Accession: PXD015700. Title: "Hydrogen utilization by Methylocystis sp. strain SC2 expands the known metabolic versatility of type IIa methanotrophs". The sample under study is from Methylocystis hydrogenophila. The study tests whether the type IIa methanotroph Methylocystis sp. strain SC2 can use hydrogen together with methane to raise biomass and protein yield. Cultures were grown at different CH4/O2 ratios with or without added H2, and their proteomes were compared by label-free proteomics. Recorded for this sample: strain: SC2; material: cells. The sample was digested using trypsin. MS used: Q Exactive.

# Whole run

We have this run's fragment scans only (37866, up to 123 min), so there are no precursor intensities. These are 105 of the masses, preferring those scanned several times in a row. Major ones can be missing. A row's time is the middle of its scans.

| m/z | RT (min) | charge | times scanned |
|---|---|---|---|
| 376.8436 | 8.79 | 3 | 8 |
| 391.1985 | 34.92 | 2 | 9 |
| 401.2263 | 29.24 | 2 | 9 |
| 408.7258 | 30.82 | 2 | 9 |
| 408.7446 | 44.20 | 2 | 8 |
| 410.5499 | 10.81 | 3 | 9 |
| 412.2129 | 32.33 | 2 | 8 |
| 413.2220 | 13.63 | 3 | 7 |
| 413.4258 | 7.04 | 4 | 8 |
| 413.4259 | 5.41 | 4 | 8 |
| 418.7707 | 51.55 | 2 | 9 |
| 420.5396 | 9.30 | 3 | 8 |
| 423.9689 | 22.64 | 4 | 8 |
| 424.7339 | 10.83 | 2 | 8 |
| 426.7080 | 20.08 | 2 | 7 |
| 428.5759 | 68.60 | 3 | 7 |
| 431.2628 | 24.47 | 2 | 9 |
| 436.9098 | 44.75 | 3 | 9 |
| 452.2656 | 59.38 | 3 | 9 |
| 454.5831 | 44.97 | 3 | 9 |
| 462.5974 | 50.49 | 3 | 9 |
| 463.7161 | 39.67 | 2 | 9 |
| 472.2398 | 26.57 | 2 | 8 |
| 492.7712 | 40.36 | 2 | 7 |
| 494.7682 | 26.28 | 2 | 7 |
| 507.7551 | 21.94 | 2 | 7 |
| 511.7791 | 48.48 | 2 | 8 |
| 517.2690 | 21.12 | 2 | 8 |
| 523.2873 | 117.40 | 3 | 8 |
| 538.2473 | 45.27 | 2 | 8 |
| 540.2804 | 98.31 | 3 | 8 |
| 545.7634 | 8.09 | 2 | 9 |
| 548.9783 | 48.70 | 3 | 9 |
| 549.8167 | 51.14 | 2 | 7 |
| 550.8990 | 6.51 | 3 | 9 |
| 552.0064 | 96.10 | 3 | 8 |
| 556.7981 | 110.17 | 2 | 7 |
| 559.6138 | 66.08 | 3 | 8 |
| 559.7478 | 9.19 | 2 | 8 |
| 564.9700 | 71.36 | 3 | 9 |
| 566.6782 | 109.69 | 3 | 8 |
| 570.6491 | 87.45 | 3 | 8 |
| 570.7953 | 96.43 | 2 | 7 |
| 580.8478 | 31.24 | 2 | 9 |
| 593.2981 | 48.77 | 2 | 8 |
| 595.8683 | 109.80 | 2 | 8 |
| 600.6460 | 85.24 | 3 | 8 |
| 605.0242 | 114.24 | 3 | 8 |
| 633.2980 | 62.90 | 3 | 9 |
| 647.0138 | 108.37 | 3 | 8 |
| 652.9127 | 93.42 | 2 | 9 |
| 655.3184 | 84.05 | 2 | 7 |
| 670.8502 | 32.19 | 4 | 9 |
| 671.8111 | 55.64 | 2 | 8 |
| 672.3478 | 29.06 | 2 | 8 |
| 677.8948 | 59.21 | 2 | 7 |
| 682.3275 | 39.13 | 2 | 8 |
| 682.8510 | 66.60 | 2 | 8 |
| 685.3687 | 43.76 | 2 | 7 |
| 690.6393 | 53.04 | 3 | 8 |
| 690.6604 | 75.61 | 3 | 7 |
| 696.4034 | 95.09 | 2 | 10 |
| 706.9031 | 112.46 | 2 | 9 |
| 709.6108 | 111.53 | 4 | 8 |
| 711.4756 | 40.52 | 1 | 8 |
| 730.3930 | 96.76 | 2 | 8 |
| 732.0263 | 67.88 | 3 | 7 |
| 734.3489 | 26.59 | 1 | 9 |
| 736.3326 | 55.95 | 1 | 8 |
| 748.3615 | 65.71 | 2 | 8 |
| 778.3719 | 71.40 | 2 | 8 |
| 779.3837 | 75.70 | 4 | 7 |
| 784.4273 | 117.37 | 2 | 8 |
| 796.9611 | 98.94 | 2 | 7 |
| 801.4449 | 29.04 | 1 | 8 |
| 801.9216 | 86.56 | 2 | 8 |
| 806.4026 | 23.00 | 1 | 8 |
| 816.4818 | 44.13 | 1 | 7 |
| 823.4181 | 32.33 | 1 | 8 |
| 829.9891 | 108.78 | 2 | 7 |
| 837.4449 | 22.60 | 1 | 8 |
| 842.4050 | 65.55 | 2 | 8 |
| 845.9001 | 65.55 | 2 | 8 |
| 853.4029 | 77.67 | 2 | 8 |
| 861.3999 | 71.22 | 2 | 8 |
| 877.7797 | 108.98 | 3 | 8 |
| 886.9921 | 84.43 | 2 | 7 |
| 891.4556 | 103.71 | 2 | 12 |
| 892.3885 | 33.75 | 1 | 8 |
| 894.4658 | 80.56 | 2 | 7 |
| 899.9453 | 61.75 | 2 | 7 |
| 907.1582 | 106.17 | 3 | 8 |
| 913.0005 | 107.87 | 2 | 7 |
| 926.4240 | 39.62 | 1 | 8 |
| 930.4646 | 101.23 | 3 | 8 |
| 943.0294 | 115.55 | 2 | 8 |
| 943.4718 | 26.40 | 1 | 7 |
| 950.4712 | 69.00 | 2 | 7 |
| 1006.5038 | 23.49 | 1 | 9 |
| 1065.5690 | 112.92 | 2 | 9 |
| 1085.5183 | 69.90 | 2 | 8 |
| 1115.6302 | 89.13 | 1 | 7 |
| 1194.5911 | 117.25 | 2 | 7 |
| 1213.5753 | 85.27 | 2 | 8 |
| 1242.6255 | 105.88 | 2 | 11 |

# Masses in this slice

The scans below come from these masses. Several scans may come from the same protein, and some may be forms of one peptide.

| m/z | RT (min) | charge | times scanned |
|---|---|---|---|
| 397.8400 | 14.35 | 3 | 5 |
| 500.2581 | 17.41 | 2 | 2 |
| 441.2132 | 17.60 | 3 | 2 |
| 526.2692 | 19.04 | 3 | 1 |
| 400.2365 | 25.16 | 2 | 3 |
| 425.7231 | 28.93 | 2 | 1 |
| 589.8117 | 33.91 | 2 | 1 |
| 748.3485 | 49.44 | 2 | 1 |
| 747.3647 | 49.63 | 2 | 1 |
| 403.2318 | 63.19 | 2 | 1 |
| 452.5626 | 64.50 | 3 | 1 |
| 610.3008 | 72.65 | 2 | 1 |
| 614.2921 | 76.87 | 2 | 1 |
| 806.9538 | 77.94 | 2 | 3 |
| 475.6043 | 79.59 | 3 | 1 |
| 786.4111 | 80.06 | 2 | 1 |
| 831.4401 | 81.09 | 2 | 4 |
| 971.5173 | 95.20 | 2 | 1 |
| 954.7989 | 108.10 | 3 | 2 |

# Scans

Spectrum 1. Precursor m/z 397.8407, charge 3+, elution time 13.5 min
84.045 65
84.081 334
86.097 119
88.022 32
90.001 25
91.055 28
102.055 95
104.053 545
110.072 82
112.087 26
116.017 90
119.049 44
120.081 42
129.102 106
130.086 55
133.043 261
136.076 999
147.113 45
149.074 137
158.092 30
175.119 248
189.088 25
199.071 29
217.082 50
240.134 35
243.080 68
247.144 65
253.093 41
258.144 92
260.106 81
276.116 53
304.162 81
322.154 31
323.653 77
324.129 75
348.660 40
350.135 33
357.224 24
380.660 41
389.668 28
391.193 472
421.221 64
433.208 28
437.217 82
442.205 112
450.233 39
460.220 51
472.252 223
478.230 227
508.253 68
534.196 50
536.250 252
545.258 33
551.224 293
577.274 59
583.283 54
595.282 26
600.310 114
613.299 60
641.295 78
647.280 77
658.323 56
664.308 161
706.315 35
Proposed sequence: no confident match

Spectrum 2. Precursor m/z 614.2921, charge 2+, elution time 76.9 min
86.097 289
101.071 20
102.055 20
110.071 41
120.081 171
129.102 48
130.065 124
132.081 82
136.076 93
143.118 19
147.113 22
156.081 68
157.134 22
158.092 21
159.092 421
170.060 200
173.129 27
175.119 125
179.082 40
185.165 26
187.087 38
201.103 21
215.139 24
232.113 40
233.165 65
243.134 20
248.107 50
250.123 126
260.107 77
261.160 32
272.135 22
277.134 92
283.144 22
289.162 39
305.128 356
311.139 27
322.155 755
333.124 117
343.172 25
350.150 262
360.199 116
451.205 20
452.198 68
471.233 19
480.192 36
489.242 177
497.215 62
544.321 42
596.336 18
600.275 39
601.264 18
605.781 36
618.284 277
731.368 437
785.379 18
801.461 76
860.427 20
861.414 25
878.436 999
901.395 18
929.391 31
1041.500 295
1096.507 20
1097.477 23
Proposed sequence: WYFLEEANR (very strong, 99%)
Peak identities:
86.097 289 imm. L/I
101.071 20 ?
102.055 20 imm. E
110.071 41 ?
120.081 171 imm. F
129.102 48 ?
130.065 124 ?
132.081 82 ?
136.076 93 imm. Y
143.118 19 ?
147.113 22 ?
156.081 68 ?
157.134 22 ?
158.092 21 y1-NH3+
159.092 421 imm. W
170.060 200 ?
173.129 27 ?
175.119 125 y1+
179.082 40 ?
185.165 26 ?
187.087 38 ?
201.103 21 ?
215.139 24 int. LE-CO
232.113 40 ?
233.165 65 int. FL-CO
243.134 20 int. LE
248.107 50 ?
250.123 126 ?
260.107 77 ?
261.160 32 int. FL
272.135 22 y2-NH3+
277.134 92 ?
283.144 22 int. YF-CO
289.162 39 y2+
305.128 356 ?
311.139 27 int. YF
322.155 755 a2+
333.124 117 ?
343.172 25 y3-NH3+
350.150 262 b2+
360.199 116 y3+
451.205 20 ?
452.198 68 ?
471.233 19 y4-H2O+
480.192 36 ?
489.242 177 y4+
497.215 62 b3+
544.321 42 ?
596.336 18 ?
600.275 39 y5-H2O+
601.264 18 y5-NH3+
605.781 36 precursor-NH3++
618.284 277 y5+
731.368 437 y6+
785.379 18 ?
801.461 76 ?
860.427 20 y7-H2O+
861.414 25 y7-NH3+
878.436 999 y7+
901.395 18 ?
929.391 31 ?
1041.500 295 y8+
1096.507 20 ?
1097.477 23 ?

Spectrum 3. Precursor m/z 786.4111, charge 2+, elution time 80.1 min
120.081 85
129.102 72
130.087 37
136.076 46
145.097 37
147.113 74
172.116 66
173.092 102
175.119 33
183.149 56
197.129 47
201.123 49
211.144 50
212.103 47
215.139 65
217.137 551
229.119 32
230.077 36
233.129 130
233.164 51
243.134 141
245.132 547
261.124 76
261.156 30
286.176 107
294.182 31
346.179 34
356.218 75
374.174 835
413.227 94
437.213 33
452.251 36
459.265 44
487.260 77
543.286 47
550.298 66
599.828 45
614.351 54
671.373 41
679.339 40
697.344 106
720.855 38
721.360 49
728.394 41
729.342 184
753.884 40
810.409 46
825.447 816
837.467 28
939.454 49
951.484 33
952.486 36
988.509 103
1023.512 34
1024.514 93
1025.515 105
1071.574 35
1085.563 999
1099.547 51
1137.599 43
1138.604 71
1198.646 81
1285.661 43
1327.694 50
Proposed sequence: MLELPYPGGPQIEK (very strong, 99%)
Peak identities:
120.081 85 ?
129.102 72 y1-H2O+
130.087 37 y1-NH3+
136.076 46 imm. Y
145.097 37 ?
147.113 74 y1+
172.116 66 ?
173.092 102 ?
175.119 33 ?
183.149 56 int. LP-CO
197.129 47 ?
201.123 49 ?
211.144 50 int. LP
212.103 47 int. PGG
215.139 65 int. LE-CO
217.137 551 a2+
229.119 32 ?
230.077 36 ?
233.129 130 int. PY-CO
233.164 51 ?
243.134 141 int. LE
245.132 547 b2+
261.124 76 int. PY
261.156 30 ?
286.176 107 ?
294.182 31 ?
346.179 34 a3+
356.218 75 int. LEL
374.174 835 b3+
413.227 94 y8++
437.213 33 int. PGGPQ
452.251 36 ?
459.265 44 a4+
487.260 77 b4+
543.286 47 y10++
550.298 66 int. PGGPQI
599.828 45 y11++
614.351 54 y5+
671.373 41 y6+
679.339 40 ?
697.344 106 ?
720.855 38 ?
721.360 49 ?
728.394 41 y7+
729.342 184 ?
753.884 40 ?
810.409 46 ?
825.447 816 y8+
837.467 28 ?
939.454 49 ?
951.484 33 ?
952.486 36 ?
988.509 103 y9+
1023.512 34 ?
1024.514 93 ?
1025.515 105 ?
1071.574 35 ?
1085.563 999 y10+
1099.547 51 ?
1137.599 43 ?
1138.604 71 ?
1198.646 81 y11+
1285.661 43 ?
1327.694 50 y12+

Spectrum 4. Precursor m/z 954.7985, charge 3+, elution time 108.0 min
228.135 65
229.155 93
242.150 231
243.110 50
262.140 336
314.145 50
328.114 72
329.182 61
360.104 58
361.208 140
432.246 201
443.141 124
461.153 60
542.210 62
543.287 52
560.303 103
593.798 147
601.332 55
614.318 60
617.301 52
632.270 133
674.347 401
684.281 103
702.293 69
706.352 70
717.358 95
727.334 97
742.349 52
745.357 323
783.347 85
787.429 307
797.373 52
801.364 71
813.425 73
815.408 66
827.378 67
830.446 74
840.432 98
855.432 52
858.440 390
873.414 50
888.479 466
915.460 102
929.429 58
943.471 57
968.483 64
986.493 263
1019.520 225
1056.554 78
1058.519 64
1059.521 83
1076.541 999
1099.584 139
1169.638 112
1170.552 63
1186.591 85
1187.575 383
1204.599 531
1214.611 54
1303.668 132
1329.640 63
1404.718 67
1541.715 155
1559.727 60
Proposed sequence: AGIMSGDLIGAIDDETVQGMTLNQAVDK (very strong, 99%)
Peak identities:
228.135 65 int. VQ
229.155 93 ?
242.150 231 b3+
243.110 50 int. NQ
262.140 336 y2+
314.145 50 int. NQA
328.114 72 ?
329.182 61 int. TVQ
360.104 58 int. DDE
361.208 140 y3+
432.246 201 y4+
443.141 124 ?
461.153 60 int. DDET
542.210 62 ?
543.287 52 ?
560.303 103 y5+
593.798 147 y11-H2O++
601.332 55 ?
614.318 60 ?
617.301 52 ?
632.270 133 b7+
674.347 401 y6+
684.281 103 ?
702.293 69 ?
706.352 70 ?
717.358 95 a8+
727.334 97 ?
742.349 52 ?
745.357 323 b8+
783.347 85 ?
787.429 307 y7+
797.373 52 ?
801.364 71 ?
813.425 73 ?
815.408 66 ?
827.378 67 ?
830.446 74 a9+
840.432 98 b9-H2O+
855.432 52 ?
858.440 390 b9+
873.414 50 ?
888.479 466 y8+
915.460 102 b10+
929.429 58 ?
943.471 57 ?
968.483 64 b11-H2O+
986.493 263 b11+
1019.520 225 y9+
1056.554 78 ?
1058.519 64 ?
1059.521 83 y20++
1076.541 999 y10+
1099.584 139 b12+
1169.638 112 ?
1170.552 63 ?
1186.591 85 y11-H2O+
1187.575 383 y11-NH3+
1204.599 531 y11+
1214.611 54 b13+
1303.668 132 y12+
1329.640 63 b14+
1404.718 67 y13+
1541.715 155 b16-H2O+
1559.727 60 b16+

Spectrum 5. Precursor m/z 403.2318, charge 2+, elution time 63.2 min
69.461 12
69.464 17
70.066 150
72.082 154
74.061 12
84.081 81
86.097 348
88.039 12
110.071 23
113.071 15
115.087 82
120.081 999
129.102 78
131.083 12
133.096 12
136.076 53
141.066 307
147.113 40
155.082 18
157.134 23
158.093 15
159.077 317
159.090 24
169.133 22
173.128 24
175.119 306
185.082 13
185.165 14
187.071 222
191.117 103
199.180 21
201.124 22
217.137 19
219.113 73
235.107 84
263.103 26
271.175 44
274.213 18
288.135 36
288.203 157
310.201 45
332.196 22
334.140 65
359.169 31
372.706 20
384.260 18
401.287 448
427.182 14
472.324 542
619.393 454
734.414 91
Proposed sequence: ADFALLR (very strong, 99%)
Peak identities:
69.461 12 ?
69.464 17 ?
70.066 150 ?
72.082 154 ?
74.061 12 ?
84.081 81 ?
86.097 348 imm. L/I
88.039 12 imm. D
110.071 23 ?
113.071 15 ?
115.087 82 ?
120.081 999 imm. F
129.102 78 ?
131.083 12 ?
133.096 12 ?
136.076 53 ?
141.066 307 ?
147.113 40 ?
155.082 18 ?
157.134 23 ?
158.093 15 y1-NH3+
159.077 317 a2+
159.090 24 ?
169.133 22 ?
173.128 24 ?
175.119 306 y1+
185.082 13 ?
185.165 14 ?
187.071 222 b2+
191.117 103 int. FA-CO
199.180 21 ?
201.124 22 ?
217.137 19 ?
219.113 73 int. FA
235.107 84 int. DF-CO
263.103 26 int. DF
271.175 44 y2-NH3+
274.213 18 ?
288.135 36 ?
288.203 157 y2+
310.201 45 y5++
332.196 22 int. FAL
334.140 65 b3+
359.169 31 ?
372.706 20 ?
384.260 18 y3-NH3+
401.287 448 y3+
427.182 14 ?
472.324 542 y4+
619.393 454 y5+
734.414 91 y6+

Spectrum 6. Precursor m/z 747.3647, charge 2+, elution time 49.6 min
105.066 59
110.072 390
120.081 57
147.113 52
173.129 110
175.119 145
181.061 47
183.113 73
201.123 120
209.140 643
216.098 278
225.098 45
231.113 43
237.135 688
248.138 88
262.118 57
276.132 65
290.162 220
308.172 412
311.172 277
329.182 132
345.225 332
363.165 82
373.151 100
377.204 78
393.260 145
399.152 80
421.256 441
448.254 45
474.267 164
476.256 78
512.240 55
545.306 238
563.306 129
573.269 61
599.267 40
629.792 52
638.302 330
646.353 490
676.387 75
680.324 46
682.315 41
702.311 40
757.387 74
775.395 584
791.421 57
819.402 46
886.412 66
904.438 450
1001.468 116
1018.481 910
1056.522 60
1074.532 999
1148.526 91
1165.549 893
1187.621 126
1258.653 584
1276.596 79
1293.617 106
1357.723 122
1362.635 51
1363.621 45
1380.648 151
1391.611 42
Proposed sequence: ISQFNEETAEGLR (very strong, 99%)
Peak identities:
105.066 59 ?
110.072 390 ?
120.081 57 imm. F
147.113 52 ?
173.129 110 a2+
175.119 145 y1+
181.061 47 ?
183.113 73 b2-H2O+
201.123 120 b2+
209.140 643 ?
216.098 278 int. SQ
225.098 45 ?
231.113 43 ?
237.135 688 ?
248.138 88 ?
262.118 57 int. FN
276.132 65 ?
290.162 220 ?
308.172 412 ?
311.172 277 b3-H2O+
329.182 132 b3+
345.225 332 y3+
363.165 82 int. SQF
373.151 100 ?
377.204 78 ?
393.260 145 ?
399.152 80 ?
421.256 441 ?
448.254 45 a4+
474.267 164 y4+
476.256 78 b4+
512.240 55 ?
545.306 238 y5+
563.306 129 ?
573.269 61 b5-NH3+
599.267 40 ?
629.792 52 ?
638.302 330 y11-H2O++
646.353 490 y6+
676.387 75 ?
680.324 46 ?
682.315 41 y12-NH3++
702.311 40 b6-NH3+
757.387 74 y7-H2O+
775.395 584 y7+
791.421 57 ?
819.402 46 ?
886.412 66 ?
904.438 450 y8+
1001.468 116 ?
1018.481 910 y9+
1056.522 60 ?
1074.532 999 ?
1148.526 91 y10-NH3+
1165.549 893 y10+
1187.621 126 ?
1258.653 584 ?
1276.596 79 ?
1293.617 106 y11+
1357.723 122 ?
1362.635 51 y12-H2O+
1363.621 45 y12-NH3+
1380.648 151 y12+
1391.611 42 ?

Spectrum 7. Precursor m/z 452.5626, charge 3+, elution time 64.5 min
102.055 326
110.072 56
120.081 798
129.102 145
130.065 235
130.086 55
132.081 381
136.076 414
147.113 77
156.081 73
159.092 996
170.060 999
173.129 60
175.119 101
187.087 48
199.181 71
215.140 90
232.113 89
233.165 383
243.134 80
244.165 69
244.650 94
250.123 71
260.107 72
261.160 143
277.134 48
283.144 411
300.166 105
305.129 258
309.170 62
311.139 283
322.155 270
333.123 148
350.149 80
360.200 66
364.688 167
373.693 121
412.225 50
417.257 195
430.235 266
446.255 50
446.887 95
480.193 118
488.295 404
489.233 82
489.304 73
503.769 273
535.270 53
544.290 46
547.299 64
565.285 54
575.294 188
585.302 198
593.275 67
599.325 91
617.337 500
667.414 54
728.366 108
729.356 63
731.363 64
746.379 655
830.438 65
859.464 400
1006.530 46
Against scan 2, the neutral mass is about 128.10 Da heavier. Shared peaks include that scan's b2+. Moved by the same mass: scan 2's y2+ to 417.257 (y3+ here), y3+ to 488.295 (y4+ here), y4+ to 617.337 (y5+ here), y5+ to 746.379 (y6+ here), y6+ to 859.464 (y7+ here).
Proposed sequence: WYFLEEANRK (very strong, 99%)
Peak identities:
102.055 326 imm. E
110.072 56 ?
120.081 798 imm. F
129.102 145 y1-H2O+
130.065 235 ?
130.086 55 y1-NH3+
132.081 381 ?
136.076 414 imm. Y
147.113 77 y1+
156.081 73 ?
159.092 996 imm. W
170.060 999 ?
173.129 60 ?
175.119 101 ?
187.087 48 ?
199.181 71 ?
215.140 90 int. LE-CO
232.113 89 ?
233.165 383 int. FL-CO
243.134 80 int. LE
244.165 69 ?
244.650 94 y4++
250.123 71 ?
260.107 72 ?
261.160 143 int. FL
277.134 48 ?
283.144 411 int. YF-CO
300.166 105 y5-H2O++
305.129 258 ?
309.170 62 y5++
311.139 283 int. YF
322.155 270 a2+
333.123 148 ?
350.149 80 b2+
360.200 66 ?
364.688 167 y6-H2O++
373.693 121 y6++
412.225 50 ?
417.257 195 y3+
430.235 266 y7++
446.255 50 ?
446.887 95 precursor-NH3+++
480.193 118 ?
488.295 404 y4+
489.233 82 ?
489.304 73 ?
503.769 273 y8++
535.270 53 ?
544.290 46 ?
547.299 64 ?
565.285 54 ?
575.294 188 ?
585.302 198 y9++
593.275 67 ?
599.325 91 y5-H2O+
617.337 500 y5+
667.414 54 ?
728.366 108 y6-H2O+
729.356 63 y6-NH3+
731.363 64 ?
746.379 655 y6+
830.438 65 ?
859.464 400 y7+
1006.530 46 y8+

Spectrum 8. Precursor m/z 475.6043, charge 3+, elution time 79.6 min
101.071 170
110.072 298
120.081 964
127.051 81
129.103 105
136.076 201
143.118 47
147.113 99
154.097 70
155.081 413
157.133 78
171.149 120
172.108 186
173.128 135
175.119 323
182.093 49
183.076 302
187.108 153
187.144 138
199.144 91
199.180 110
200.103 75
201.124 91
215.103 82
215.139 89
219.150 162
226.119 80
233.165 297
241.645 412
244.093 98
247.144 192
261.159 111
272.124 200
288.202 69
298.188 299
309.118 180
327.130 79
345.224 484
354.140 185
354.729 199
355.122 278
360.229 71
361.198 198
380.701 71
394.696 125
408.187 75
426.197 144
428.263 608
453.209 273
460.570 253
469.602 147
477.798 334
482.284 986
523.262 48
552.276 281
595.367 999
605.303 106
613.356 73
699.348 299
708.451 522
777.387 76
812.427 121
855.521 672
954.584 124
Proposed sequence: unidentified

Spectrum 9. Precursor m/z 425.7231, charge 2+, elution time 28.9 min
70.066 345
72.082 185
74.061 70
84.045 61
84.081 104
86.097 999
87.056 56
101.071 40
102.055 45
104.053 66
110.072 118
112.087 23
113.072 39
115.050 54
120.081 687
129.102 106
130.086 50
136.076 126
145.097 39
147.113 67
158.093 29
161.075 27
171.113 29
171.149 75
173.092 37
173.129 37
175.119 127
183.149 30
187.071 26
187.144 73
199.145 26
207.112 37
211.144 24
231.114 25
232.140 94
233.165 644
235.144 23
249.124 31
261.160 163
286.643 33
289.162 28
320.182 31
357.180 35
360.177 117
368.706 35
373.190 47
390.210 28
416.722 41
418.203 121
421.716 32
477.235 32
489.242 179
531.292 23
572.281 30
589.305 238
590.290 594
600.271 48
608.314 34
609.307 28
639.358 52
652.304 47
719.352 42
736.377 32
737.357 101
Proposed sequence: IFTAGEGR (very strong, 99%)
Peak identities:
70.066 345 ?
72.082 185 ?
74.061 70 imm. T
84.045 61 imm. E-H2O
84.081 104 ?
86.097 999 imm. L/I
87.056 56 ?
101.071 40 ?
102.055 45 imm. E
104.053 66 ?
110.072 118 ?
112.087 23 imm. R-NH3
113.072 39 ?
115.050 54 ?
120.081 687 imm. F
129.102 106 ?
130.086 50 ?
136.076 126 ?
145.097 39 int. TA-CO
147.113 67 ?
158.093 29 y1-NH3+
161.075 27 ?
171.113 29 ?
171.149 75 ?
173.092 37 int. TA
173.129 37 ?
175.119 127 y1+
183.149 30 ?
187.071 26 int. GE
187.144 73 ?
199.145 26 ?
207.112 37 ?
211.144 24 ?
231.114 25 int. FT-H2O
232.140 94 y2+
233.165 644 a2+
235.144 23 ?
249.124 31 int. FT
261.160 163 b2+
286.643 33 y6-H2O++
289.162 28 ?
320.182 31 ?
357.180 35 ?
360.177 117 y7-H2O++
368.706 35 ?
373.190 47 ?
390.210 28 ?
416.722 41 precursor-H2O++
418.203 121 y4+
421.716 32 ?
477.235 32 ?
489.242 179 y5+
531.292 23 ?
572.281 30 y6-H2O+
589.305 238 ?
590.290 594 y6+
600.271 48 ?
608.314 34 ?
609.307 28 ?
639.358 52 ?
652.304 47 ?
719.352 42 y7-H2O+
736.377 32 ?
737.357 101 y7+

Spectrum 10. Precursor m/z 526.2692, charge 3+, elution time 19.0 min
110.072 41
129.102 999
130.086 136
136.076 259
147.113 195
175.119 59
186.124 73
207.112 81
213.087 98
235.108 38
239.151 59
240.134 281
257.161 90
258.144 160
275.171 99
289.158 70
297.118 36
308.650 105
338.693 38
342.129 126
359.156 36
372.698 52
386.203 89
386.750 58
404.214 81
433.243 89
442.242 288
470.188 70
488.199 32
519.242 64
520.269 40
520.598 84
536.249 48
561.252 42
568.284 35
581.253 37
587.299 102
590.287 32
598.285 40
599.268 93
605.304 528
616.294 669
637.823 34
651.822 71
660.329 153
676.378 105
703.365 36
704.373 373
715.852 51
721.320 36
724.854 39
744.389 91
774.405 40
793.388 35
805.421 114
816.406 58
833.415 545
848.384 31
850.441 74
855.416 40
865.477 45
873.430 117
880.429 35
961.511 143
Proposed sequence: VRADYVEKPDEQK (very strong, 99%)
Peak identities:
110.072 41 ?
129.102 999 y1-H2O+
130.086 136 y1-NH3+
136.076 259 imm. Y
147.113 195 y1+
175.119 59 ?
186.124 73 ?
207.112 81 ?
213.087 98 int. PD
235.108 38 ?
239.151 59 b2-NH3+
240.134 281 ?
257.161 90 y2-H2O+
258.144 160 y2-NH3+
275.171 99 y2+
289.158 70 ?
297.118 36 ?
308.650 105 y5++
338.693 38 ?
342.129 126 int. PDE
359.156 36 ?
372.698 52 y6++
386.203 89 y3-H2O+
386.750 58 ?
404.214 81 y3+
433.243 89 ?
442.242 288 b4+
470.188 70 int. PDEQ
488.199 32 ?
519.242 64 y4+
520.269 40 precursor-H2O+++
520.598 84 precursor-NH3+++
536.249 48 ?
561.252 42 ?
568.284 35 y9++
581.253 37 ?
587.299 102 b10++
590.287 32 ?
598.285 40 y5-H2O+
599.268 93 y5-NH3+
605.304 528 b5+
616.294 669 y5+
637.823 34 ?
651.822 71 b11++
660.329 153 ?
676.378 105 a6+
703.365 36 ?
704.373 373 b6+
715.852 51 b12++
721.320 36 ?
724.854 39 ?
744.389 91 y6+
774.405 40 ?
793.388 35 ?
805.421 114 a7+
816.406 58 ?
833.415 545 b7+
848.384 31 ?
850.441 74 ?
855.416 40 y7-H2O+
865.477 45 ?
873.430 117 y7+
880.429 35 ?
961.511 143 b8+

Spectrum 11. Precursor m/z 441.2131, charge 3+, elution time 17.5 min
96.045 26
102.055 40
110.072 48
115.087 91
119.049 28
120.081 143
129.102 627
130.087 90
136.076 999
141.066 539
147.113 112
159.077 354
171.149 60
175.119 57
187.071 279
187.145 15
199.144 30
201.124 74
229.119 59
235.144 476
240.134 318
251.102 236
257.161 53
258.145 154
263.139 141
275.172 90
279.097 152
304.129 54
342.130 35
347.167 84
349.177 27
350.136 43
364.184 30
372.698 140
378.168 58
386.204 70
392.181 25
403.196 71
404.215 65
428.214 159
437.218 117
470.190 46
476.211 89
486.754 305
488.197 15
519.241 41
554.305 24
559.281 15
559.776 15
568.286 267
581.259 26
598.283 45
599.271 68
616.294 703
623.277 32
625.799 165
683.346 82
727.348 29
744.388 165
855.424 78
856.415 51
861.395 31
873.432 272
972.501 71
Compared with scan 10, the neutral mass is about 255.17 Da lighter. Recurring here: that scan's y2+, y3+, y4+, y5+, y6+, y6++, y7+ and y9++. Moved by the same mass: that scan's b4+ to 187.071 (b2+ here), b5+ to 350.136 (b3+ here).
Proposed sequence: ADYVEKPDEQK (very strong, 99%)
Peak identities:
96.045 26 ?
102.055 40 imm. E
110.072 48 ?
115.087 91 ?
119.049 28 ?
120.081 143 ?
129.102 627 y1-H2O+
130.087 90 y1-NH3+
136.076 999 imm. Y
141.066 539 ?
147.113 112 y1+
159.077 354 a2+
171.149 60 ?
175.119 57 ?
187.071 279 b2+
187.145 15 ?
199.144 30 ?
201.124 74 int. VE-CO
229.119 59 int. VE
235.144 476 int. YV-CO
240.134 318 ?
251.102 236 int. DY-CO
257.161 53 y2-H2O+
258.145 154 y2-NH3+
263.139 141 int. YV
275.172 90 y2+
279.097 152 int. DY
304.129 54 ?
342.130 35 int. PDE
347.167 84 ?
349.177 27 ?
350.136 43 b3+
364.184 30 y6-NH3++
372.698 140 y6++
378.168 58 int. DYV
386.204 70 y3-H2O+
392.181 25 int. YVE
403.196 71 ?
404.215 65 y3+
428.214 159 y7-H2O++
437.218 117 y7++
470.190 46 int. PDEQ
476.211 89 ?
486.754 305 y8++
488.197 15 ?
519.241 41 y4+
554.305 24 ?
559.281 15 y9-H2O++
559.776 15 y9-NH3++
568.286 267 y9++
581.259 26 ?
598.283 45 y5-H2O+
599.271 68 y5-NH3+
616.294 703 y5+
623.277 32 ?
625.799 165 y10++
683.346 82 ?
727.348 29 ?
744.388 165 y6+
855.424 78 y7-H2O+
856.415 51 ?
861.395 31 ?
873.432 272 y7+
972.501 71 y8+

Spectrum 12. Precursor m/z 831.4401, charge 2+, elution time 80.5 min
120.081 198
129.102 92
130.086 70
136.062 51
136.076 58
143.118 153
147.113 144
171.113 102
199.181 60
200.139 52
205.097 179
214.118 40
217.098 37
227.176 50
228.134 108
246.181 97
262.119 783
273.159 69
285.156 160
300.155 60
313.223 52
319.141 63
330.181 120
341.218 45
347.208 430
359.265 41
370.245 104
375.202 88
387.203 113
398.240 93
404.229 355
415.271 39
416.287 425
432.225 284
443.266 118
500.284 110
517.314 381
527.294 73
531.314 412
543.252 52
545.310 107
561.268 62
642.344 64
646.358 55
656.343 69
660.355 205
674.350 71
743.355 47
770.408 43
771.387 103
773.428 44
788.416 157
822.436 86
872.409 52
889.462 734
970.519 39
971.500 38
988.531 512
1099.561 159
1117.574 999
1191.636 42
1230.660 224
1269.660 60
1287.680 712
Proposed sequence: FGGLGIEVTQEDGLVK (very strong, 99%)
Peak identities:
120.081 198 imm. F
129.102 92 y1-H2O+
130.086 70 y1-NH3+
136.062 51 ?
136.076 58 ?
143.118 153 int. GL-CO
147.113 144 y1+
171.113 102 int. GL
199.181 60 ?
200.139 52 ?
205.097 179 b2+
214.118 40 ?
217.098 37 ?
227.176 50 ?
228.134 108 int. GGL
246.181 97 y2+
262.119 783 b3+
273.159 69 ?
285.156 160 int. GGLG
300.155 60 int. GIE
313.223 52 ?
319.141 63 ?
330.181 120 ?
341.218 45 int. GLGI
347.208 430 a4+
359.265 41 y3+
370.245 104 ?
375.202 88 b4+
387.203 113 ?
398.240 93 ?
404.229 355 a5+
415.271 39 ?
416.287 425 y4+
432.225 284 b5+
443.266 118 ?
500.284 110 ?
517.314 381 a6+
527.294 73 b6-H2O+
531.314 412 y5+
543.252 52 ?
545.310 107 b6+
561.268 62 ?
642.344 64 y6-H2O+
646.358 55 a7+
656.343 69 b7-H2O+
660.355 205 y6+
674.350 71 b7+
743.355 47 ?
770.408 43 y7-H2O+
771.387 103 y7-NH3+
773.428 44 ?
788.416 157 y7+
822.436 86 precursor-H2O++
872.409 52 ?
889.462 734 y8+
970.519 39 y9-H2O+
971.500 38 y9-NH3+
988.531 512 y9+
1099.561 159 y10-H2O+
1117.574 999 y10+
1191.636 42 ?
1230.660 224 y11+
1269.660 60 y12-H2O+
1287.680 712 y12+

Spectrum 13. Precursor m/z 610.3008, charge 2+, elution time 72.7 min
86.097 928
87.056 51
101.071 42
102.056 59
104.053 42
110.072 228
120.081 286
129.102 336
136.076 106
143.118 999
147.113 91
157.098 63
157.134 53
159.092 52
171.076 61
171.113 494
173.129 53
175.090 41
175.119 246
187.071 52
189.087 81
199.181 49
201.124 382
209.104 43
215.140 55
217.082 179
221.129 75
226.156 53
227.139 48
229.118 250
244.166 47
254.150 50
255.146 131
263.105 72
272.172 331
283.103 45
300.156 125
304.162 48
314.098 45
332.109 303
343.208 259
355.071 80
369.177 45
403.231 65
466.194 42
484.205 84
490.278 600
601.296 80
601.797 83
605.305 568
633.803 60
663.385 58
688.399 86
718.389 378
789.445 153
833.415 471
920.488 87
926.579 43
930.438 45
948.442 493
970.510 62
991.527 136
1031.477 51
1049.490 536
Proposed sequence: GLTDDLDFAPR (very strong, 99%)
Peak identities:
86.097 928 imm. L/I
87.056 51 ?
101.071 42 ?
102.056 59 ?
104.053 42 ?
110.072 228 ?
120.081 286 imm. F
129.102 336 ?
136.076 106 ?
143.118 999 a2+
147.113 91 ?
157.098 63 ?
157.134 53 ?
159.092 52 ?
171.076 61 ?
171.113 494 b2+
173.129 53 ?
175.090 41 ?
175.119 246 y1+
187.071 52 ?
189.087 81 int. TD-CO
199.181 49 ?
201.124 382 int. DL-CO
209.104 43 ?
215.140 55 int. LT
217.082 179 int. TD
221.129 75 ?
226.156 53 ?
227.139 48 ?
229.118 250 int. DL
244.166 47 a3+
254.150 50 b3-H2O+
255.146 131 y2-NH3+
263.105 72 int. DF
272.172 331 y2+
283.103 45 ?
300.156 125 ?
304.162 48 ?
314.098 45 int. TDD-H2O
332.109 303 int. TDD
343.208 259 y3+
355.071 80 ?
369.177 45 b4-H2O+
403.231 65 ?
466.194 42 ?
484.205 84 b5-H2O+
490.278 600 y4+
601.296 80 precursor-H2O++
601.797 83 precursor-H2O++ isotope
605.305 568 y5+
633.803 60 ?
663.385 58 ?
688.399 86 ?
718.389 378 y6+
789.445 153 ?
833.415 471 y7+
920.488 87 ?
926.579 43 ?
930.438 45 ?
948.442 493 ?
970.510 62 ?
991.527 136 ?
1031.477 51 y9-H2O+
1049.490 536 y9+

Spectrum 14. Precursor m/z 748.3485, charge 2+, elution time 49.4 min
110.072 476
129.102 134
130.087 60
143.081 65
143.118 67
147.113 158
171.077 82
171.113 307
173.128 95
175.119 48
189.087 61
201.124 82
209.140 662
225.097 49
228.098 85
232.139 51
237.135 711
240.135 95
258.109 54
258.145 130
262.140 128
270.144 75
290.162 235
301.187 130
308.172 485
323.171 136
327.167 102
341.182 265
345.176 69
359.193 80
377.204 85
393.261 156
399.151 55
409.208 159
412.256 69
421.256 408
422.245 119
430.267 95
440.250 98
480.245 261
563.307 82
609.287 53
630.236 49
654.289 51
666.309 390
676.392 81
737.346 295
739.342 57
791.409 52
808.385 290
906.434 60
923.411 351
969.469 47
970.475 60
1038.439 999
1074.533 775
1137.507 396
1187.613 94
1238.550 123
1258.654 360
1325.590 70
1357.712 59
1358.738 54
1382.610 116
Proposed sequence: LGSTVDDAAGEAFDK (very strong, 99%)
Peak identities:
110.072 476 ?
129.102 134 y1-H2O+
130.087 60 y1-NH3+
143.081 65 int. AA
143.118 67 a2+
147.113 158 y1+
171.077 82 int. ST-H2O
171.113 307 b2+
173.128 95 int. TV-CO
175.119 48 ?
189.087 61 int. ST
201.124 82 int. TV
209.140 662 ?
225.097 49 ?
228.098 85 ?
232.139 51 ?
237.135 711 ?
240.135 95 b3-H2O+
258.109 54 int. DAA
258.145 130 b3+
262.140 128 y2+
270.144 75 ?
290.162 235 ?
301.187 130 ?
308.172 485 ?
323.171 136 ?
327.167 102 ?
341.182 265 b4-H2O+
345.176 69 int. GSTV
359.193 80 b4+
377.204 85 ?
393.261 156 ?
399.151 55 ?
409.208 159 y3+
412.256 69 ?
421.256 408 ?
422.245 119 ?
430.267 95 ?
440.250 98 b5-H2O+
480.245 261 y4+
563.307 82 ?
609.287 53 y5+
630.236 49 ?
654.289 51 y13-H2O++
666.309 390 y6+
676.392 81 ?
737.346 295 y7+
739.342 57 precursor-H2O++
791.409 52 ?
808.385 290 y8+
906.434 60 ?
923.411 351 y9+
969.469 47 ?
970.475 60 ?
1038.439 999 y10+
1074.533 775 ?
1137.507 396 y11+
1187.613 94 ?
1238.550 123 y12+
1258.654 360 ?
1325.590 70 y13+
1357.712 59 ?
1358.738 54 ?
1382.610 116 y14+

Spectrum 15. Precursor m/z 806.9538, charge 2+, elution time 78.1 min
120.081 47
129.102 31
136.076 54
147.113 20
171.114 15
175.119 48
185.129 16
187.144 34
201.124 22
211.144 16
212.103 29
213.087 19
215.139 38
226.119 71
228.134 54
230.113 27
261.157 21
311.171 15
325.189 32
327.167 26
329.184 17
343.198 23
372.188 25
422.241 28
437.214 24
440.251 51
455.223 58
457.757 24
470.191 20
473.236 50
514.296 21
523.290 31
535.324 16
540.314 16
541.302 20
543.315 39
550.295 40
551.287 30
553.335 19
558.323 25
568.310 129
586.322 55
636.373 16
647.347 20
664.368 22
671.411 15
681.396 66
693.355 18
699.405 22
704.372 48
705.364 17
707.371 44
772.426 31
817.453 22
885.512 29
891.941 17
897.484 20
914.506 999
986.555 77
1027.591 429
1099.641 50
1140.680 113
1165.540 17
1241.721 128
Proposed sequence: GSVQTIIPLGGSSGALR (very strong, 99%)
Peak identities:
120.081 47 ?
129.102 31 ?
136.076 54 ?
147.113 20 ?
171.114 15 int. LG
175.119 48 y1+
185.129 16 int. AL
187.144 34 int. TI-CO
201.124 22 ?
211.144 16 int. IP
212.103 29 int. QT-H2O
213.087 19 ?
215.139 38 int. TI
226.119 71 b3-H2O+
228.134 54 int. VQ
230.113 27 int. QT
261.157 21 ?
311.171 15 int. VQT-H2O
325.189 32 int. PLGG
327.167 26 ?
329.184 17 int. VQT
343.198 23 int. QTI
372.188 25 b4+
422.241 28 ?
437.214 24 ?
440.251 51 ?
455.223 58 b5-H2O+
457.757 24 y10++
470.191 20 ?
473.236 50 b5+
514.296 21 y11++
523.290 31 ?
535.324 16 ?
540.314 16 ?
541.302 20 ?
543.315 39 ?
550.295 40 ?
551.287 30 ?
553.335 19 ?
558.323 25 a6+
568.310 129 b6-H2O+
586.322 55 b6+
636.373 16 ?
647.347 20 y7+
664.368 22 ?
671.411 15 a7+
681.396 66 b7-H2O+
693.355 18 ?
699.405 22 b7+
704.372 48 y8+
705.364 17 ?
707.371 44 ?
772.426 31 ?
817.453 22 y9+
885.512 29 ?
891.941 17 ?
897.484 20 y10-NH3+
914.506 999 y10+
986.555 77 ?
1027.591 429 y11+
1099.641 50 ?
1140.680 113 y12+
1165.540 17 ?
1241.721 128 y13+

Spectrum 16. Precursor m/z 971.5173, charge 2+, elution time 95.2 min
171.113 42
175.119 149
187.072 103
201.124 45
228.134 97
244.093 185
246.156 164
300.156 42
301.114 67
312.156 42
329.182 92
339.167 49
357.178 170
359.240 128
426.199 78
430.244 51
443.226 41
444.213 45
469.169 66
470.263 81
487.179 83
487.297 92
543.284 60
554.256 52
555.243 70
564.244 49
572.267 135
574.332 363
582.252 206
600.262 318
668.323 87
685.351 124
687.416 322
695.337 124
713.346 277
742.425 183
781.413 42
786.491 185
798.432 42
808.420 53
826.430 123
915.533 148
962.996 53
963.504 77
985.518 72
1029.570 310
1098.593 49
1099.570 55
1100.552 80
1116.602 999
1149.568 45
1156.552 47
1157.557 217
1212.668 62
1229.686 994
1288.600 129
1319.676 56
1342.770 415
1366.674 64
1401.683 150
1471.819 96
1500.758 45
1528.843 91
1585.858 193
Proposed sequence: LGGEGGEILSNEVLSQIAR (very strong, 99%)
Peak identities:
171.113 42 b2+
175.119 149 y1+
187.072 103 int. GE
201.124 45 int. LS
228.134 97 b3+
244.093 185 int. NE
246.156 164 y2+
300.156 42 int. GEI
301.114 67 int. GGEG
312.156 42 ?
329.182 92 a4+
339.167 49 b4-H2O+
357.178 170 b4+
359.240 128 y3+
426.199 78 ?
430.244 51 ?
443.226 41 ?
444.213 45 int. LSNE
469.169 66 ?
470.263 81 ?
487.179 83 ?
487.297 92 y4+
543.284 60 ?
554.256 52 ?
555.243 70 ?
564.244 49 ?
572.267 135 a7+
574.332 363 y5+
582.252 206 b7-H2O+
600.262 318 b7+
668.323 87 ?
685.351 124 a8+
687.416 322 y6+
695.337 124 b8-H2O+
713.346 277 b8+
742.425 183 ?
781.413 42 ?
786.491 185 y7+
798.432 42 a9+
808.420 53 b9-H2O+
826.430 123 b9+
915.533 148 y8+
962.996 53 precursor-NH3++
963.504 77 precursor-NH3++ isotope
985.518 72 ?
1029.570 310 y9+
1098.593 49 y10-H2O+
1099.570 55 y10-NH3+
1100.552 80 ?
1116.602 999 y10+
1149.568 45 ?
1156.552 47 b12+
1157.557 217 ?
1212.668 62 y11-NH3+
1229.686 994 y11+
1288.600 129 ?
1319.676 56 ?
1342.770 415 y12+
1366.674 64 ?
1401.683 150 ?
1471.819 96 y13+
1500.758 45 ?
1528.843 91 y14+
1585.858 193 y15+

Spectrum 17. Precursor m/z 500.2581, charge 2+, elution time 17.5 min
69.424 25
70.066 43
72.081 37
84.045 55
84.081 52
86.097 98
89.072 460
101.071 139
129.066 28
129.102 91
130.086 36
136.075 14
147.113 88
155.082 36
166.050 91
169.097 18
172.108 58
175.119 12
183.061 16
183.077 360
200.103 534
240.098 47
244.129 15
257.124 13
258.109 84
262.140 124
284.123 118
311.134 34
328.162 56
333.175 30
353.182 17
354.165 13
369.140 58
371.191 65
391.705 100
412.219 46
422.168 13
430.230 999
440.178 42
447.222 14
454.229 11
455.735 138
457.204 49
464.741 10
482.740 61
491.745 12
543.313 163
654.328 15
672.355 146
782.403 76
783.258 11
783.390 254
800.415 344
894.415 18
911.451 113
Proposed sequence: AQQEIPADK (very strong, 99%)
Peak identities:
69.424 25 ?
70.066 43 imm. P
72.081 37 ?
84.045 55 imm. E-H2O
84.081 52 imm. K-NH3
86.097 98 imm. L/I
89.072 460 ?
101.071 139 imm. Q
129.066 28 ?
129.102 91 y1-H2O+
130.086 36 y1-NH3+
136.075 14 ?
147.113 88 y1+
155.082 36 ?
166.050 91 ?
169.097 18 int. PA
172.108 58 a2+
175.119 12 ?
183.061 16 ?
183.077 360 b2-NH3+
200.103 534 b2+
240.098 47 int. QE-H2O
244.129 15 y2-H2O+
257.124 13 int. QQ
258.109 84 int. QE
262.140 124 y2+
284.123 118 int. PAD
311.134 34 b3-NH3+
328.162 56 b3+
333.175 30 y3+
353.182 17 int. QEI-H2O
354.165 13 ?
369.140 58 ?
371.191 65 int. QEI
391.705 100 y7-H2O++
412.219 46 y4-H2O+
422.168 13 ?
430.230 999 y4+
440.178 42 b4-NH3+
447.222 14 ?
454.229 11 ?
455.735 138 y8-H2O++
457.204 49 b4+
464.741 10 y8++
482.740 61 ?
491.745 12 precursor-NH3++
543.313 163 y5+
654.328 15 ?
672.355 146 y6+
782.403 76 y7-H2O+
783.258 11 ?
783.390 254 y7-NH3+
800.415 344 y7+
894.415 18 ?
911.451 113 y8-NH3+

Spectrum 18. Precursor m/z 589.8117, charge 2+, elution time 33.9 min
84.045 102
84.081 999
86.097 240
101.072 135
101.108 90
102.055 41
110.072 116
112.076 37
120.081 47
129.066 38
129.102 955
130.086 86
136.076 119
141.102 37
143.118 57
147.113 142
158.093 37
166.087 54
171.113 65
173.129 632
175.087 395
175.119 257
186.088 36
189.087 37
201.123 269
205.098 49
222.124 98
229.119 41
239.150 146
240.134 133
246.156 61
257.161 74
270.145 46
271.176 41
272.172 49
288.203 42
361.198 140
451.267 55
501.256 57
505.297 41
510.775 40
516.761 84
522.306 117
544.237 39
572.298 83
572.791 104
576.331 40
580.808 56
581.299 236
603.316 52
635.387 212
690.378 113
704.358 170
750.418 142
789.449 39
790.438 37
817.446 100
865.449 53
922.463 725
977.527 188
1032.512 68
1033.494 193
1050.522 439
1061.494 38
Proposed sequence: none found

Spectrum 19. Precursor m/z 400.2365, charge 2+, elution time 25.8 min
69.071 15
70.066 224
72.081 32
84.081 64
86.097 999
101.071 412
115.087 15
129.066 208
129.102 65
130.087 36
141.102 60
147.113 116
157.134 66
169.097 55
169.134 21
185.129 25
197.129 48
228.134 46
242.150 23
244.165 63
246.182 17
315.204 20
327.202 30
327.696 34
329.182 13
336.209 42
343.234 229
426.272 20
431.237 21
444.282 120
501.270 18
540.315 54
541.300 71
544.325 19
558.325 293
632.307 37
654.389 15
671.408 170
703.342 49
Proposed sequence: GAINTPVK (very strong, 99%)
Peak identities:
69.071 15 ?
70.066 224 imm. P
72.081 32 imm. V
84.081 64 imm. K-NH3
86.097 999 imm. L/I
101.071 412 a2+
115.087 15 ?
129.066 208 b2+
129.102 65 y1-H2O+
130.087 36 y1-NH3+
141.102 60 ?
147.113 116 y1+
157.134 66 int. AI-CO
169.097 55 ?
169.134 21 int. PV-CO
185.129 25 int. AI
197.129 48 int. PV
228.134 46 int. IN
242.150 23 b3+
244.165 63 ?
246.182 17 y2+
315.204 20 ?
327.202 30 y6-H2O++
327.696 34 y6-NH3++
329.182 13 int. INT
336.209 42 y6++
343.234 229 y3+
426.272 20 y4-H2O+
431.237 21 ?
444.282 120 y4+
501.270 18 ?
540.315 54 y5-H2O+
541.300 71 y5-NH3+
544.325 19 ?
558.325 293 y5+
632.307 37 ?
654.389 15 y6-NH3+
671.408 170 y6+
703.342 49 ?

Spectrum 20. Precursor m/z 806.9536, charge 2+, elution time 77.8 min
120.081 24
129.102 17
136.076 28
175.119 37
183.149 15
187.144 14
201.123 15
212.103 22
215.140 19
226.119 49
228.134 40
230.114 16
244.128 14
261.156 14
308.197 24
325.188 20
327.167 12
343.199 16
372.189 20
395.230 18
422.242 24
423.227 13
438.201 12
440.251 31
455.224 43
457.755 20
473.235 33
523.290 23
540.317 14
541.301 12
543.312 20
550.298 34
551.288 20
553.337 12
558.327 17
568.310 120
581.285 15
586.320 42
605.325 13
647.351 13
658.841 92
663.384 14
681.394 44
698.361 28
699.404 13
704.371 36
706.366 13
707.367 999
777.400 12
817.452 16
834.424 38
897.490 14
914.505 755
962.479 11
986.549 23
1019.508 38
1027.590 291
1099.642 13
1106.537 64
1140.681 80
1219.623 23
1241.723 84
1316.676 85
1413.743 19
Same precursor as scan 15 and at about the same time. The peaks in common include scan 15's y7+, y8+, y9+, y10+, y10++, y11+, y12+ and y13+.
Proposed sequence: GSVQTIIPLGGSSGALR (very strong, 99%)
Peak identities:
120.081 24 ?
129.102 17 ?
136.076 28 ?
175.119 37 y1+
183.149 15 ?
187.144 14 int. TI-CO
201.123 15 ?
212.103 22 int. QT-H2O
215.140 19 int. TI
226.119 49 b3-H2O+
228.134 40 int. VQ
230.114 16 int. QT
244.128 14 b3+
261.156 14 ?
308.197 24 ?
325.188 20 int. PLGG
327.167 12 ?
343.199 16 int. QTI
372.189 20 b4+
395.230 18 ?
422.242 24 ?
423.227 13 ?
438.201 12 ?
440.251 31 ?
455.224 43 b5-H2O+
457.755 20 y10++
473.235 33 b5+
523.290 23 ?
540.317 14 ?
541.301 12 ?
543.312 20 ?
550.298 34 ?
551.288 20 ?
553.337 12 ?
558.327 17 a6+
568.310 120 b6-H2O+
581.285 15 ?
586.320 42 b6+
605.325 13 ?
647.351 13 y7+
658.841 92 ?
663.384 14 ?
681.394 44 b7-H2O+
698.361 28 ?
699.404 13 b7+
704.371 36 y8+
706.366 13 ?
707.367 999 ?
777.400 12 ?
817.452 16 y9+
834.424 38 ?
897.490 14 y10-NH3+
914.505 755 y10+
962.479 11 ?
986.549 23 ?
1019.508 38 ?
1027.590 291 y11+
1099.642 13 ?
1106.537 64 ?
1140.681 80 y12+
1219.623 23 ?
1241.723 84 y13+
1316.676 85 ?
1413.743 19 ?

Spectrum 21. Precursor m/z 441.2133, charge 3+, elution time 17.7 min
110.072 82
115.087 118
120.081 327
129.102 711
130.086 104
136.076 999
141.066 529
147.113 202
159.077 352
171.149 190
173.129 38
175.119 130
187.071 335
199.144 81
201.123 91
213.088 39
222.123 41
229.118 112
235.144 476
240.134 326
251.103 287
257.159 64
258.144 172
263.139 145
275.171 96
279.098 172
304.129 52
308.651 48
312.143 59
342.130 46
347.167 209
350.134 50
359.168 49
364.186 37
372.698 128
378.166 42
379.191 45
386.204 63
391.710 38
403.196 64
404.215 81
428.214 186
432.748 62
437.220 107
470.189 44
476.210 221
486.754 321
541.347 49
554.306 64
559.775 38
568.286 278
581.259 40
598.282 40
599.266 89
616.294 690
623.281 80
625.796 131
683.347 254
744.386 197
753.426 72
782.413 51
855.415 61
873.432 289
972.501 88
Same precursor as scan 11 and at about the same time. Shared peaks include scan 11's y6+, y6++, y7+, y7++, y8+, y8++, y9++ and y10++.
Proposed sequence: ADYVEKPDEQK (very strong, 99%)
Peak identities:
110.072 82 ?
115.087 118 ?
120.081 327 ?
129.102 711 y1-H2O+
130.086 104 y1-NH3+
136.076 999 imm. Y
141.066 529 ?
147.113 202 y1+
159.077 352 a2+
171.149 190 ?
173.129 38 ?
175.119 130 ?
187.071 335 b2+
199.144 81 ?
201.123 91 int. VE-CO
213.088 39 int. PD
222.123 41 ?
229.118 112 int. VE
235.144 476 int. YV-CO
240.134 326 ?
251.103 287 int. DY-CO
257.159 64 y2-H2O+
258.144 172 y2-NH3+
263.139 145 int. YV
275.171 96 y2+
279.098 172 int. DY
304.129 52 ?
308.651 48 y5++
312.143 59 ?
342.130 46 int. PDE
347.167 209 ?
350.134 50 b3+
359.168 49 ?
364.186 37 y6-NH3++
372.698 128 y6++
378.166 42 int. DYV
379.191 45 y9+++
386.204 63 y3-H2O+
391.710 38 ?
403.196 64 ?
404.215 81 y3+
428.214 186 y7-H2O++
432.748 62 ?
437.220 107 y7++
470.189 44 int. PDEQ
476.210 221 ?
486.754 321 y8++
541.347 49 ?
554.306 64 ?
559.775 38 y9-NH3++
568.286 278 y9++
581.259 40 ?
598.282 40 y5-H2O+
599.266 89 y5-NH3+
616.294 690 y5+
623.281 80 ?
625.796 131 y10++
683.347 254 ?
744.386 197 y6+
753.426 72 ?
782.413 51 ?
855.415 61 y7-H2O+
873.432 289 y7+
972.501 88 y8+

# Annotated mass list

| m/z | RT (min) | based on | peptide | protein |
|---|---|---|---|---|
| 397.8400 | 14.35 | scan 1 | unknown | - |
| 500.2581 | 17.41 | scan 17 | AQQEIPADK | S41 family peptidase (A0ABX6EJF9) |
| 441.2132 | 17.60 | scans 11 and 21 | ADYVEKPDEQK | S41 family peptidase (A0ABX6EJF9) |
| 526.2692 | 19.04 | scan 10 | VRADYVEKPDEQK | S41 family peptidase (A0ABX6EJF9) |
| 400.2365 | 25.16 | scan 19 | GAINTPVK | S41 family peptidase (A0ABX6EJF9) |
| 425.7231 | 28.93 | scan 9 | IFTAGEGR | a variant or close relative of tsaD |
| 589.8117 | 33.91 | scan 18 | unknown | - |
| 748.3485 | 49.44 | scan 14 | LGSTVDDAAGEAFDK | tsaD |
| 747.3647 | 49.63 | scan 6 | ISQFNEETAEGLR | S41 family peptidase (A0ABX6EJF9) |
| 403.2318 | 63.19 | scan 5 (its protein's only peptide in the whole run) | ADFALLR | 3-oxoacid CoA-transferase subunit A (A0ABX6EL39) (rests on one peptide) |
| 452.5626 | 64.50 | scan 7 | WYFLEEANRK | YchJ family protein (A0ABX6EFI1) |
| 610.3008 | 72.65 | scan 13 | GLTDDLDFAPR | tsaD |
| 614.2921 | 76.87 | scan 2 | WYFLEEANR | YchJ family protein (A0ABX6EFI1) |
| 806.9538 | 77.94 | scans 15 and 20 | GSVQTIIPLGGSSGALR | S41 family peptidase (A0ABX6EJF9) |
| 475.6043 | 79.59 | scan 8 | unknown | - |
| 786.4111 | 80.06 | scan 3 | MLELPYPGGPQIEK | tsaD |
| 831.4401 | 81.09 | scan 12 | FGGLGIEVTQEDGLVK | S41 family peptidase (A0ABX6EJF9) |
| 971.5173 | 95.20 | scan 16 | LGGEGGEILSNEVLSQIAR | tsaD |
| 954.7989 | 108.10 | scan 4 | AGIMSGDLIGAIDDETVQGMTLNQAVDK | S41 family peptidase (A0ABX6EJF9) |

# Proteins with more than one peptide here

- Scans 2 and 7: 2 peptides of YchJ family protein (F7D13_05500, A0ABX6EFI1, Methylocystis rosea). These scans cover residues 130-139 of its 171 residues.
- Scans 3, 9, 13, 14 and 16: 5 peptides of tRNA N6-adenosine threonylcarbamoyltransferase (tsaD, A0ABX6EF73, Methylocystis rosea) or of its close relatives.
- Scans 4, 6, 10, 11, 12, 15, 17, 19, 20 and 21: 8 peptides of S41 family peptidase (F7D13_08570, A0ABX6EJF9, Methylocystis rosea). These scans cover residues 54-66, 102-117, 130-157, 160-167, 207-219, 225-233 and 329-345 of its 454 residues.